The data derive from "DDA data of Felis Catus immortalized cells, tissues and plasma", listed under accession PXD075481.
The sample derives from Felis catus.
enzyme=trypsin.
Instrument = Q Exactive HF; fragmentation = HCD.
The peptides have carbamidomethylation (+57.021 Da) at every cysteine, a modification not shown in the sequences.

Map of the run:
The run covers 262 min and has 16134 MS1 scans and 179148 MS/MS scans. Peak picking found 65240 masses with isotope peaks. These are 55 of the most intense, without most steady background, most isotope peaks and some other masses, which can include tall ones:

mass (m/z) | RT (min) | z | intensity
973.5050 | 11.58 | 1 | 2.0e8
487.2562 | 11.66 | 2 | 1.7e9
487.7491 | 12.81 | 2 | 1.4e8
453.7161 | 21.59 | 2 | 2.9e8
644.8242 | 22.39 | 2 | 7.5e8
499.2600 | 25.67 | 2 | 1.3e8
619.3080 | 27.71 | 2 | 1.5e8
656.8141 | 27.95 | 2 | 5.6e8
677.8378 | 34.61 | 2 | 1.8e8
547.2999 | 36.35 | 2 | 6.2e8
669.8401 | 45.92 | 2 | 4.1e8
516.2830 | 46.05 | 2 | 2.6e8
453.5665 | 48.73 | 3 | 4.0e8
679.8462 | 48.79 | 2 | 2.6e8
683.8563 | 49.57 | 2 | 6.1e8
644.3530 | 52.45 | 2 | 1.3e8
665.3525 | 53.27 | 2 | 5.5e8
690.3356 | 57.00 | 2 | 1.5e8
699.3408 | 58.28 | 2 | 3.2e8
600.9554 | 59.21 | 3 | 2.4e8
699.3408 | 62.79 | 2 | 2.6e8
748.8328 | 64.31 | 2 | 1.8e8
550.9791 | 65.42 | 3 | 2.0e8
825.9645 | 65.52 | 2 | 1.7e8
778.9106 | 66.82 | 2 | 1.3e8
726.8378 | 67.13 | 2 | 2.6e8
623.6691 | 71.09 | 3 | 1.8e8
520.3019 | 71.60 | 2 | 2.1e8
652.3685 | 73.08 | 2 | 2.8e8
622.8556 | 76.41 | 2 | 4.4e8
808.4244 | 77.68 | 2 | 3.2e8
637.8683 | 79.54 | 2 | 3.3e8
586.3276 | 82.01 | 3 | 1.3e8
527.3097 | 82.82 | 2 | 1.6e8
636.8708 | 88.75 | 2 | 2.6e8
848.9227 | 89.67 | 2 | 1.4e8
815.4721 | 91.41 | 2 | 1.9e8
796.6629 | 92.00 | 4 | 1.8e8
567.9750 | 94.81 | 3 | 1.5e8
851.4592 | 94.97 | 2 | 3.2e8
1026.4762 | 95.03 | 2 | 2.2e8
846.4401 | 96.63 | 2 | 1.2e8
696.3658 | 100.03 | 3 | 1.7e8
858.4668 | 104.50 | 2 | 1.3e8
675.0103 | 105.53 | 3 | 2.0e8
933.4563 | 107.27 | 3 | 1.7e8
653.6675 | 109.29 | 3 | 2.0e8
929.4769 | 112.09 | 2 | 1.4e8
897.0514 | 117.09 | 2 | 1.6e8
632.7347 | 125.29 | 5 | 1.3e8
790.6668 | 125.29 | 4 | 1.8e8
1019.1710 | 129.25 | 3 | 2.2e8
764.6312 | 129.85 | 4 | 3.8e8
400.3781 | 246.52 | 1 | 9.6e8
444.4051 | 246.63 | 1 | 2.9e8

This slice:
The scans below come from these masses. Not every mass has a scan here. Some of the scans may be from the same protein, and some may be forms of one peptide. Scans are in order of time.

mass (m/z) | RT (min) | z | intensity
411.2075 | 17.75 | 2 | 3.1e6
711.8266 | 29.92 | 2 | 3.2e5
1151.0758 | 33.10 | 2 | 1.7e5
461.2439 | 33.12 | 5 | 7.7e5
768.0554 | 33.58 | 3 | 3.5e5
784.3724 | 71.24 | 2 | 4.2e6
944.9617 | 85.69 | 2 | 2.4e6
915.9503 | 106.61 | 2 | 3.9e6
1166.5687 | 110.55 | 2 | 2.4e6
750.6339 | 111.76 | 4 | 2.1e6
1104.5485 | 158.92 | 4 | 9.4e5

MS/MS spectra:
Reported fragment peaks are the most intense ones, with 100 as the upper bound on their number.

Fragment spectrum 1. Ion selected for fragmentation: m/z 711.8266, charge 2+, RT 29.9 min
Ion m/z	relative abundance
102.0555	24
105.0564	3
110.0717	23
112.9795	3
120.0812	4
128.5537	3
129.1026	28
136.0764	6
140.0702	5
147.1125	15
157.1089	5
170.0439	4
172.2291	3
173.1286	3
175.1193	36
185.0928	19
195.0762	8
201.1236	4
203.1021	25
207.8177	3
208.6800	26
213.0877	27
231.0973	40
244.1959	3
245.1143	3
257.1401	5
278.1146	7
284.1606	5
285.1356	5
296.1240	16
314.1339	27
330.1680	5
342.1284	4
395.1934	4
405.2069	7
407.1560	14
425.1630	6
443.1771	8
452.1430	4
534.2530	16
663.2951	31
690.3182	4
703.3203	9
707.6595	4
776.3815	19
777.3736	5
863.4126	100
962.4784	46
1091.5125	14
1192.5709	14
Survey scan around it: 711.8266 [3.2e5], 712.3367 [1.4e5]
Match: ETTEVSIEETER - 99%
From: Guanine deaminase (GDA, A0ABI7ZYE6)
Fragment assignments:
102.0555 → a1
157.1089 → y1-H2O
173.1286 → internal SI-CO
175.1193 → y1
201.1236 → internal SI
203.1021 → a2
213.0877 → b2-H2O
231.0973 → b2
314.1339 → b3-H2O
330.1680 → internal TEV
405.2069 → y3
443.1771 → b4-H2O
534.2530 → y4
663.2951 → y5
703.3203 → parent-NH3++
776.3815 → y6
863.4126 → y7
962.4784 → y8
1091.5125 → y9
1192.5709 → y10

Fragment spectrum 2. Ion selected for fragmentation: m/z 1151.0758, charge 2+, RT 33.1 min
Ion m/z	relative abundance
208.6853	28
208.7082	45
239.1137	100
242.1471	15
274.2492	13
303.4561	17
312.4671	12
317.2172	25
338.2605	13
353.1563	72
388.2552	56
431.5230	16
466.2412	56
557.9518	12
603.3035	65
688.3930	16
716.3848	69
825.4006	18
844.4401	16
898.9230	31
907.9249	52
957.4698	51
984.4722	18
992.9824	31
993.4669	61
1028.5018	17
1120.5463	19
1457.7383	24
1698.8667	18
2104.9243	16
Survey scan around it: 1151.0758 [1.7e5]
Match: THNLHIQSHISENSSEVAAVK - 99%
From: Guanine deaminase (GDA, A0ABI7ZYE6)
Fragment assignments:
239.1137 → b2
317.2172 → y3
353.1563 → b3
388.2552 → y4
466.2412 → b4
603.3035 → b5
688.3930 → a6
716.3848 → b6
844.4401 → b7
898.9230 → b16-H2O++
907.9249 → b16++
957.4698 → b17++
984.4722 → b18-NH3++
992.9824 → b18++
1028.5018 → b19++
1120.5463 → y11
1457.7383 → y14
1698.8667 → y16

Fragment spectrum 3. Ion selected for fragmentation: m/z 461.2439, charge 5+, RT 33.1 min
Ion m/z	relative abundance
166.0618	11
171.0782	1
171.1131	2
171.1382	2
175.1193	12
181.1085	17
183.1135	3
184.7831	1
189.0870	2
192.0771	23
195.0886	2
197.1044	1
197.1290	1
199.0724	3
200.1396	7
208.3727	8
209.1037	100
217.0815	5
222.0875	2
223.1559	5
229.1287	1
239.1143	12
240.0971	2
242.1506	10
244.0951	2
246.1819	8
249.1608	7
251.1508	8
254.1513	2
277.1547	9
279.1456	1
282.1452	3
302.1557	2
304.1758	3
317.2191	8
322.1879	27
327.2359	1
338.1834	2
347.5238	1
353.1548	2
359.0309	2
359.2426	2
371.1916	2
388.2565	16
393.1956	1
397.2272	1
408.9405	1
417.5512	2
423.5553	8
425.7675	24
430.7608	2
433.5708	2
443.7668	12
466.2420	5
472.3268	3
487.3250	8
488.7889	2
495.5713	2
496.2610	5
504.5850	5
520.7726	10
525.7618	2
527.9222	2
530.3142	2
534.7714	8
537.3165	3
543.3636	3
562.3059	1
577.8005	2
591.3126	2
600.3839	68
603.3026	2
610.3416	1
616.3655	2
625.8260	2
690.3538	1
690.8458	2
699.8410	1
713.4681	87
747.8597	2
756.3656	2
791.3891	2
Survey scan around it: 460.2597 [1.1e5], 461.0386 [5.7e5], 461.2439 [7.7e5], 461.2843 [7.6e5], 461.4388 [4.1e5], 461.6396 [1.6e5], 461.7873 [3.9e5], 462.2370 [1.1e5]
Match: THNLHIQSHISENSSEVAAVK selected as M+1 - 95%
From: Guanine deaminase (GDA, A0ABI7ZYE6)
Fragment assignments:
239.1143 → b2
246.1819 → y2
302.1557 → b5++
317.2191 → y3
353.1548 → b3
388.2565 → y4
423.5553 → b11+++
466.2420 → b4
487.3250 → y5
504.5850 → b13+++
525.7618 → b9-H2O++
534.7714 → b9++
591.3126 → b10++
603.3026 → b5
616.3655 → y6
625.8260 → b11-H2O++
747.8597 → b13-NH3++
756.3656 → b13++

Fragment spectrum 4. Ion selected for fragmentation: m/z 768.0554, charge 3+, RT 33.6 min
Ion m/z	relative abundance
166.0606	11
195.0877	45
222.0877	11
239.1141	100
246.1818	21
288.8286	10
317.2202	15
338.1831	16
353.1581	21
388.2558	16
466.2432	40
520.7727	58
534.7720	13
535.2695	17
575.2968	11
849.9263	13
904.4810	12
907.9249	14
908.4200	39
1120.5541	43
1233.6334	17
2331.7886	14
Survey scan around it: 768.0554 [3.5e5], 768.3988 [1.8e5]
Match: THNLHIQSHISENSSEVAAVK selected as M+1 - 95%
From: Guanine deaminase (GDA, A0ABI7ZYE6)
Fragment assignments:
239.1141 → b2
246.1818 → y2
317.2202 → y3
338.1831 → internal SHI
353.1581 → b3
388.2558 → y4
466.2432 → b4
534.7720 → b9++
535.2695 → b9++ isotope
904.4810 → y9
907.9249 → b16++
908.4200 → b16++ isotope
1120.5541 → y11
1233.6334 → y12

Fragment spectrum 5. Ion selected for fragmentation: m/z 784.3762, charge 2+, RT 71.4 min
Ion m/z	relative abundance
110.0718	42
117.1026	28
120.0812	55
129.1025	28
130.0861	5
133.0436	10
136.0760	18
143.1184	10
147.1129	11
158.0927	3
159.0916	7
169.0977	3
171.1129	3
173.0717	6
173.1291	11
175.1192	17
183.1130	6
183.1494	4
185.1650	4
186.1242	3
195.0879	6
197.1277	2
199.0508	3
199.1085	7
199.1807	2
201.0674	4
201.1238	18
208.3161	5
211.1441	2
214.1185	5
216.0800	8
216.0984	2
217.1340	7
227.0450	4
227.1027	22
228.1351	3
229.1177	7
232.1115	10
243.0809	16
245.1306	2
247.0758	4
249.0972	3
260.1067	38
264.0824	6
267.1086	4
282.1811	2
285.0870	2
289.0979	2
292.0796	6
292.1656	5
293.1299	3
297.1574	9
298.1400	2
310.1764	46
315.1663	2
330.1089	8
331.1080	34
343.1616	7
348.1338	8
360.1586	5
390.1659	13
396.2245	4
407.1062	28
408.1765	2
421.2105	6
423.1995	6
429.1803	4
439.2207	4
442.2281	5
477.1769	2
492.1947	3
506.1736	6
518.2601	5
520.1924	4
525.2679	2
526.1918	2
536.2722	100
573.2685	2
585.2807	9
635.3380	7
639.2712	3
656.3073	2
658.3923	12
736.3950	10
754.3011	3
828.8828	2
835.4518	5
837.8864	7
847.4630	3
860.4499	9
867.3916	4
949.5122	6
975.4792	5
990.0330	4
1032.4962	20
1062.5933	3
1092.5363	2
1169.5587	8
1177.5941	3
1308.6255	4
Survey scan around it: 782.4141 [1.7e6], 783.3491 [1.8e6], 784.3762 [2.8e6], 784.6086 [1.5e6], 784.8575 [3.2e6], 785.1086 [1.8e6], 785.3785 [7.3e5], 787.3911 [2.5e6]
Match: VCMDLNVTVPEYK - 99%
From: Guanine deaminase (GDA, A0ABI7ZYE6)
Fragment assignments:
129.1025 → y1-H2O
130.0861 → y1-NH3
133.0436 → Imm-C(cam)
136.0760 → Imm-Y
147.1129 → y1
232.1115 → a2
260.1067 → b2
292.1656 → y2-H2O
297.1574 → internal NVT-H2O
310.1764 → y2
315.1663 → internal NVT
343.1616 → internal DLN
360.1586 → internal MDL
390.1659 → internal PEY
407.1062 → internal CMD
421.2105 → y3-H2O
439.2207 → y3
442.2281 → internal DLNV
506.1736 → b4
518.2601 → y4-H2O
520.1924 → internal CMDL
536.2722 → y4
635.3380 → y5
736.3950 → y6
835.4518 → y7
949.5122 → y8
1032.4962 → b9
1062.5933 → y9
1177.5941 → y10
1308.6255 → y11

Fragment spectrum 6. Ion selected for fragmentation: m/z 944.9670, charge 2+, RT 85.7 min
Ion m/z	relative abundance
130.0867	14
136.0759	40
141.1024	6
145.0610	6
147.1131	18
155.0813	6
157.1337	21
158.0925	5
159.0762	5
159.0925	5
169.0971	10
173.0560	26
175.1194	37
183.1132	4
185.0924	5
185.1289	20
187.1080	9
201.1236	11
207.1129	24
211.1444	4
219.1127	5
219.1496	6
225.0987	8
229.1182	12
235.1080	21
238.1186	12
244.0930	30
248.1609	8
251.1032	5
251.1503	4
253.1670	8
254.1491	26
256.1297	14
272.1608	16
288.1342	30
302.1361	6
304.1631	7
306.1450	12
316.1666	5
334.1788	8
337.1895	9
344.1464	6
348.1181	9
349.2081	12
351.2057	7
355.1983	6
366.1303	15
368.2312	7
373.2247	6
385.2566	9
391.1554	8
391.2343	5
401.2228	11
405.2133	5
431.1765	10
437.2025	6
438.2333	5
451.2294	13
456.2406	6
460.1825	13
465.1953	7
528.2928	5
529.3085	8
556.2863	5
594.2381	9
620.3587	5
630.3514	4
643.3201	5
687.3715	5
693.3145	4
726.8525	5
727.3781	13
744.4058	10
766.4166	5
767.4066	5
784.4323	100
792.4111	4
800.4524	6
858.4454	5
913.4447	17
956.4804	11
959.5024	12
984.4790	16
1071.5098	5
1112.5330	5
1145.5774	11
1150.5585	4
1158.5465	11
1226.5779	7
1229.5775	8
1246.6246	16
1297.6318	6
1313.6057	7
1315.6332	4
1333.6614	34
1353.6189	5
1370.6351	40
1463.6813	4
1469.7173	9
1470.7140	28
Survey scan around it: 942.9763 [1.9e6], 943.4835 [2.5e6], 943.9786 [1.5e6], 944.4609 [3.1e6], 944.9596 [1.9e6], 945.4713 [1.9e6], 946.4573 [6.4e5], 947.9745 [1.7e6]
Match: GTFIHSTWTNPMEVLR - 99%
From: Guanine deaminase (GDA, A0ABI7ZYE6)
Fragment assignments:
158.0925 → y1-NH3
159.0762 → b2
159.0925 → Imm-W
175.1194 → y1
288.1342 → b3-H2O
306.1450 → b3
401.2228 → b4-H2O
528.2928 → a5
556.2863 → b5
643.3201 → b6
726.8525 → y12-H2O++
727.3781 → y6-NH3
744.4058 → y6
792.4111 → y13++
858.4454 → y7
959.5024 → y8
1145.5774 → y9
1246.6246 → y10
1315.6332 → y11-H2O
1333.6614 → y11
1470.7140 → y12
Probably co-isolated: AISFVGSNQAGEYIFER [z=2] - b2 185.1289, b3 272.1608, y2 304.1631, y3 451.2294, y7 913.4447, y8 984.4790, y9 1112.5330, y10 1226.5779, y11 1313.6057, y12 1370.6351

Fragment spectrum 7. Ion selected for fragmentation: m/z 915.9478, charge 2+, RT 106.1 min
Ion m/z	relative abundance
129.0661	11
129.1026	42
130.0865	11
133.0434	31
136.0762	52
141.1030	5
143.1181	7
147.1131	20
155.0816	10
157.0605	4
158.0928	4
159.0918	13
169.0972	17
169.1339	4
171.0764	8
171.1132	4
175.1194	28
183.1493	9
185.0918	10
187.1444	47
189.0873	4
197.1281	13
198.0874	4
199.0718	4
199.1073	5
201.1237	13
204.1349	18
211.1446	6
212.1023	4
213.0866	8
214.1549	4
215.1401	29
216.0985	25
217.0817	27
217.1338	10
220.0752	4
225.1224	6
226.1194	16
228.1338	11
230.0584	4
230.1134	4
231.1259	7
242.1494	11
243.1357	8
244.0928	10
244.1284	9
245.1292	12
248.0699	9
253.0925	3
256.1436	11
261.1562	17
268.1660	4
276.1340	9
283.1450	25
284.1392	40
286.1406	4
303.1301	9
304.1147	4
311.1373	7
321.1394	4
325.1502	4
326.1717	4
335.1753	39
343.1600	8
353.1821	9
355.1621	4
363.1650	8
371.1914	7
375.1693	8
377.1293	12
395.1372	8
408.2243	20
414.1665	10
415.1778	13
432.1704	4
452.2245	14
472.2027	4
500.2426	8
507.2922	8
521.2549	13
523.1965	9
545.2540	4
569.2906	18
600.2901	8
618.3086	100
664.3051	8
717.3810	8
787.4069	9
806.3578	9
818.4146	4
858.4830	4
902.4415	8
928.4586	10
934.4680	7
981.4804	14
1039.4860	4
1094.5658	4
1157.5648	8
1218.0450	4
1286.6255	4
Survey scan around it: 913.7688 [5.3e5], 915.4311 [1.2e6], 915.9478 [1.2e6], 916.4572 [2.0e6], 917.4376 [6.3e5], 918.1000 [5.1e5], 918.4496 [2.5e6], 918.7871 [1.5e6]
Match: TLCSFQIYTVPWMGK - 99%
From: Cystatin C (CST3, D5MTH1)
Fragment assignments:
129.1026 → y1-H2O
130.0865 → y1-NH3
133.0434 → Imm-C(cam)
136.0762 → Imm-Y
147.1131 → y1
159.0918 → Imm-W
187.1444 → a2
197.1281 → b2-H2O
204.1349 → y2
215.1401 → b2
335.1753 → y3
363.1650 → internal SFQ
375.1693 → b3
377.1293 → internal CSF-H2O
395.1372 → internal CSF
415.1778 → internal PWM
472.2027 → internal PWMG
521.2549 → y4
523.1965 → internal CSFQ
618.3086 → y5
717.3810 → y6
818.4146 → y7
981.4804 → y8
1094.5658 → y9

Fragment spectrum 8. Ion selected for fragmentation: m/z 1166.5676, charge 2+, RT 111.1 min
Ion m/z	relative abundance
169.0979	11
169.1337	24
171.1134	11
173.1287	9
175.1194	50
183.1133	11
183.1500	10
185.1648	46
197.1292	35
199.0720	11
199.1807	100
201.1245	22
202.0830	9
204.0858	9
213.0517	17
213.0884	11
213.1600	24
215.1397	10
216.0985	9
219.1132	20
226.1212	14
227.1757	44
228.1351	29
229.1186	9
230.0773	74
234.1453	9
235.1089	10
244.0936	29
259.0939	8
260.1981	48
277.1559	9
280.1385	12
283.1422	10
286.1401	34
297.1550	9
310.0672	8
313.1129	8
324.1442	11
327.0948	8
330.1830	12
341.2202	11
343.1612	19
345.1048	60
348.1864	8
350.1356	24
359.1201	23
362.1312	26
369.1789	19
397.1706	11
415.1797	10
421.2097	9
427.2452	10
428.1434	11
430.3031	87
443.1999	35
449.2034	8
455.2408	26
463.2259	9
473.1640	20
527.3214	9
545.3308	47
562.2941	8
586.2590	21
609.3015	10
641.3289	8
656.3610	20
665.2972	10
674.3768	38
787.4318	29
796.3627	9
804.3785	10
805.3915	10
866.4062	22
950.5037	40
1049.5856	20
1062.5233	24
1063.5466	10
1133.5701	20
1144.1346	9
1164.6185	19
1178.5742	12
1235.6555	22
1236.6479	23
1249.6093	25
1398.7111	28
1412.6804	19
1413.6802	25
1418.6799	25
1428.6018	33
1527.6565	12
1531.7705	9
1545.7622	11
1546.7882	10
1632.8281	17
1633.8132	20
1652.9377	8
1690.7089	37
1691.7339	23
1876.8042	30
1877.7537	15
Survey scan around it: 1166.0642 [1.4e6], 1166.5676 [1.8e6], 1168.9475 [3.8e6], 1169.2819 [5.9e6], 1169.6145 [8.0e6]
Match: IINDDQSFYADVYLEDGLIK selected as M+1 - 90%
From: Amidohydrolase-related domain-containing protein (CRMP1, A0ABI7Y6J8)
Fragment assignments:
199.1807 → a2
227.1757 → b2
260.1981 → y2
286.1401 → internal ADV
341.2202 → b3
343.1612 → internal IND
345.1048 → internal NDD
350.1356 → internal YAD
359.1201 → internal DDQ
430.3031 → y4
449.2034 → internal YADV
473.1640 → internal NDDQ
527.3214 → y5-H2O
545.3308 → y5
656.3610 → y6-H2O
674.3768 → y6
1049.5856 → y9
1164.6185 → y10
1235.6555 → y11
1398.7111 → y12
1527.6565 → b13-NH3
1545.7622 → y13
1632.8281 → y14

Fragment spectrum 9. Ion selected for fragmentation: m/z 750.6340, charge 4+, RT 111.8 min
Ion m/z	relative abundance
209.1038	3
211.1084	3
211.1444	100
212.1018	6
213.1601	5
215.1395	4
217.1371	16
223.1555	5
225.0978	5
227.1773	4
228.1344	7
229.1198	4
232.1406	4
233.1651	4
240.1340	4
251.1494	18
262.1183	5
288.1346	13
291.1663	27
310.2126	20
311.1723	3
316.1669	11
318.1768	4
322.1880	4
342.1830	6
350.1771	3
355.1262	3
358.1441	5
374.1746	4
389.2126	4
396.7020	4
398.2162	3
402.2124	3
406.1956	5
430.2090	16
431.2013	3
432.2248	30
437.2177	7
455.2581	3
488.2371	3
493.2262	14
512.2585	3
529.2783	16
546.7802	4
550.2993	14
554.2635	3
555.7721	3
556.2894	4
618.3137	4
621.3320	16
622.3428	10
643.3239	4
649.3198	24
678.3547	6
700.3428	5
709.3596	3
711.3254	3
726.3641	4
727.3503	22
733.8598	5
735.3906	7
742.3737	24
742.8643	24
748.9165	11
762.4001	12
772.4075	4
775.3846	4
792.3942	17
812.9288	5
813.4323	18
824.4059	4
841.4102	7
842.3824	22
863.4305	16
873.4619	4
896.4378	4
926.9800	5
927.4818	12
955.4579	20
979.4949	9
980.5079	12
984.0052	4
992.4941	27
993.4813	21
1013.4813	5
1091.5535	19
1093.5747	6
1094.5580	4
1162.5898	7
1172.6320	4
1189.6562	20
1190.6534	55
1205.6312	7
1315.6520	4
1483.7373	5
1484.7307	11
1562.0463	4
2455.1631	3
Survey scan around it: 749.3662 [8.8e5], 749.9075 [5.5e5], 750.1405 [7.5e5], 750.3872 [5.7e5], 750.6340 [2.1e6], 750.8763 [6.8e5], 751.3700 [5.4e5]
Match: GTFIHSTWTNPMEVLRDHLLGVSDSGK selected as M+2 - 90%
From: Guanine deaminase (GDA, A0ABI7ZYE6)
Fragment assignments:
288.1346 → b3-H2O
291.1663 → y3
406.1956 → y4
493.2262 → y5
555.7721 → y11-NH3++
556.2894 → b5
618.3137 → y17+++
643.3239 → b6
649.3198 → y7
726.3641 → b7-H2O
762.4001 → y8
812.9288 → y15++
813.4323 → y15++ isotope
926.9800 → y17++
927.4818 → y17++ isotope
984.0052 → y18++
993.4813 → b17++
1013.4813 → b9-H2O

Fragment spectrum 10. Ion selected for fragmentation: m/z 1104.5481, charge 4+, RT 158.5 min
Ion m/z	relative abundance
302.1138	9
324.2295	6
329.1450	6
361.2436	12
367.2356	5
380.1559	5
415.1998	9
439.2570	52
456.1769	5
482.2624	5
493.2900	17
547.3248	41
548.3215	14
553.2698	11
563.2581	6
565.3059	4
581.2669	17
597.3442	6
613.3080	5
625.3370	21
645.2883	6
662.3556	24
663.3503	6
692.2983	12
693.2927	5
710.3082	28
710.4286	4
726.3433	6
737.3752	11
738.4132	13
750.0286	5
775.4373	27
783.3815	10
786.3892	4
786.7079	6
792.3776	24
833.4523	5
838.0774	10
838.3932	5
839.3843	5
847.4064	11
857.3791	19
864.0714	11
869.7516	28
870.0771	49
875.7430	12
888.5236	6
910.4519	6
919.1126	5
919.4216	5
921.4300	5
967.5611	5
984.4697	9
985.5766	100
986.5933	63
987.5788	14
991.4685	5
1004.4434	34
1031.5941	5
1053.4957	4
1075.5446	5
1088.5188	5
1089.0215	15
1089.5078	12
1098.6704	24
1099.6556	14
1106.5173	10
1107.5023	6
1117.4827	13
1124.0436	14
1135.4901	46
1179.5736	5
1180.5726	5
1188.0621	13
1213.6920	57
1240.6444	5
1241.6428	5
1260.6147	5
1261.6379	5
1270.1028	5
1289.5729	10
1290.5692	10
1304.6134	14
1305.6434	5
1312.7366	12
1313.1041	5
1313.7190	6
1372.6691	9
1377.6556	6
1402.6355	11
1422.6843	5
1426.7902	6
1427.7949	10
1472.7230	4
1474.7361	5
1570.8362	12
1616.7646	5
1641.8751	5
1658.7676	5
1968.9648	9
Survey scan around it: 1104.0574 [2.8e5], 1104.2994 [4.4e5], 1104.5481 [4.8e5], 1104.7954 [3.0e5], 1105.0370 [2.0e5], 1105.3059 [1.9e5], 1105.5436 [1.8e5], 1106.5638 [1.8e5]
Match: ELSNHEFFMPGLVDTHIHAAQYSFAGSNVDLPLLDWLTK selected as M+2 - 90%
From: Guanine deaminase (GDA, A0ABI7ZYE6)
Fragment assignments:
302.1138 → internal DW
324.2295 → internal LPL
329.1450 → internal NVD
361.2436 → y3
367.2356 → internal PGLV
415.1998 → internal LDW
439.2570 → internal DLPL
482.2624 → internal PGLVD
493.2900 → y8++
547.3248 → y4
553.2698 → a5
563.2581 → b5-H2O
581.2669 → b5
625.3370 → internal PLLDW
645.2883 → b11++
662.3556 → y5
692.2983 → b6-H2O
693.2927 → b6-NH3
710.3082 → b6
775.4373 → y6
792.3776 → b21+++
839.3843 → b7-H2O
857.3791 → b7
875.7430 → b23+++
888.5236 → y7
919.4216 → b16-NH3++
967.5611 → y8-H2O
984.4697 → b17++
985.5766 → y8
1004.4434 → b8
1075.5446 → y19-NH3++
1088.5188 → b19++
1089.0215 → b19++ isotope
1098.6704 → y9
1117.4827 → b9-H2O
1124.0436 → b20++
1135.4901 → b9
1179.5736 → b21-NH3++
1188.0621 → b21++
1213.6920 → y10
1260.6147 → b22-H2O++
1289.5729 → b11
1290.5692 → b11 isotope
1304.6134 → b23-NH3++
1312.7366 → y11
1313.1041 → b23++
1377.6556 → b24-H2O++
1402.6355 → b12
1426.7902 → y12
1427.7949 → y12 isotope
1570.8362 → y14
1616.7646 → b14
1641.8751 → y15

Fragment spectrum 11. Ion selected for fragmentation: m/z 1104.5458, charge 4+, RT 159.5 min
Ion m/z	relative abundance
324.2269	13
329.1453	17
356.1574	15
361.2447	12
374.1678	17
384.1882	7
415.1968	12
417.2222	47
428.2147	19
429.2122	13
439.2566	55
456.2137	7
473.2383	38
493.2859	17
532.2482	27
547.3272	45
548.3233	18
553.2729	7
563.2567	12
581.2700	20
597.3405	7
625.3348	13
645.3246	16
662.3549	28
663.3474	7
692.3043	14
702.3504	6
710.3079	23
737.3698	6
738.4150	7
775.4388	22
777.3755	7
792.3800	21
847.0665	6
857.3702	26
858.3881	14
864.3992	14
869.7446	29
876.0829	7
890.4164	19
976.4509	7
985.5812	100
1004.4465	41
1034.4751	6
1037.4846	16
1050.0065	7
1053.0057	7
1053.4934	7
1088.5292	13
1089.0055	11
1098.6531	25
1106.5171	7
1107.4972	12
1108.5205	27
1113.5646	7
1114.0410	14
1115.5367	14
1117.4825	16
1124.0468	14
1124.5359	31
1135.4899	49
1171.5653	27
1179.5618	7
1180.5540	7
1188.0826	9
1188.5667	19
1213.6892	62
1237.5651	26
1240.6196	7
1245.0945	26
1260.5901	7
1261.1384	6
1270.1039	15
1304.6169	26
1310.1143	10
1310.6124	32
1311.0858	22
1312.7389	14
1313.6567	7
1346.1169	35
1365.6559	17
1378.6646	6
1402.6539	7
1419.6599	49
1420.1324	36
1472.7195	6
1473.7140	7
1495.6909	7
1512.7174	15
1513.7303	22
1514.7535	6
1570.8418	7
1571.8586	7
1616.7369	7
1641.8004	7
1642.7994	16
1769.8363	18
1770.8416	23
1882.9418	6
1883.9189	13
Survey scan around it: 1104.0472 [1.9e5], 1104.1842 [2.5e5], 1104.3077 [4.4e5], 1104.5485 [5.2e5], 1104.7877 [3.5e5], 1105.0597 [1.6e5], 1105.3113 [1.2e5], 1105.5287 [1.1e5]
Match: ELSNHEFFMPGLVDTHIHAAQYSFAGSNVDLPLLDWLTK selected as M+2 - 55%; alternatively ELSNHEFFMPGLVDTHIHAAQ(+0.98)YSFAGSNVDLPLLDWLTK selected as M+1 - 25%; alternatively ELSNHEFFMPGLVDTHIHAAQYSFAGSN(+0.98)VDLPLLDWLTK selected as M+1 - 15%
From: Guanine deaminase (GDA, A0ABI7ZYE6)
Fragment assignments, assuming the first:
324.2269 → internal LPL
329.1453 → internal NVD
361.2447 → y3
415.1968 → internal LDW
439.2566 → internal DLPL
493.2859 → y8++
547.3272 → y4
553.2729 → a5
563.2567 → b5-H2O
581.2700 → b5
625.3348 → internal PLLDW
645.3246 → y5-NH3
662.3549 → y5
692.3043 → b6-H2O
710.3079 → b6
738.4150 → internal PLLDWL
775.4388 → y6
792.3800 → b21+++
857.3702 → b7
976.4509 → a8
985.5812 → y8
1004.4465 → b8
1034.4751 → b28+++
1053.0057 → b18++
1088.5292 → b19++
1098.6531 → y9
1107.4972 → a9
1115.5367 → b20-NH3++
1117.4825 → b9-H2O
1124.0468 → b20++
1135.4899 → b9
1179.5618 → b21-NH3++
1188.0826 → b21++
1213.6892 → y10
1260.5901 → b22-H2O++
1304.6169 → b23-NH3++
1312.7389 → y11
1402.6539 → b12
1570.8418 → y14
1571.8586 → y14 isotope
1616.7369 → b14

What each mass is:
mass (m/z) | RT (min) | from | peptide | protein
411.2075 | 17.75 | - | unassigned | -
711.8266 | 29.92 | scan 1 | ETTEVSIEETER | GDA
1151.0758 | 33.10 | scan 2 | THNLHIQSHISENSSEVAAVK | GDA
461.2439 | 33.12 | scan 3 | THNLHIQSHISENSSEVAAVK selected as M+1 | GDA
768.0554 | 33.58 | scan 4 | THNLHIQSHISENSSEVAAVK selected as M+1 | GDA
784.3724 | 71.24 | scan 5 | VCMDLNVTVPEYK | GDA
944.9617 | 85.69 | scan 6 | GTFIHSTWTNPMEVLR | GDA
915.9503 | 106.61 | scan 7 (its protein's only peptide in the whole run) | TLCSFQIYTVPWMGK | CST3 (rests on one peptide)
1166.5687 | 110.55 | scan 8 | IINDDQSFYADVYLEDGLIK selected as M+1 | CRMP1
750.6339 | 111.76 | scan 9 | GTFIHSTWTNPMEVLRDHLLGVSDSGK selected as M+2 | GDA
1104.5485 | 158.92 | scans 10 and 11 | ELSNHEFFMPGLVDTHIHAAQYSFAGSNVDLPLLDWLTK selected as M+2 | GDA

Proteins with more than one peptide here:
- Scans 1, 2, 3, 4, 5, 6, 9, 10 and 11: 6 peptides of Guanine deaminase (GDA, A0ABI7ZYE6). These scans cover residues 15-41, 67-105, 169-193 and 232-252 of its 454 residues.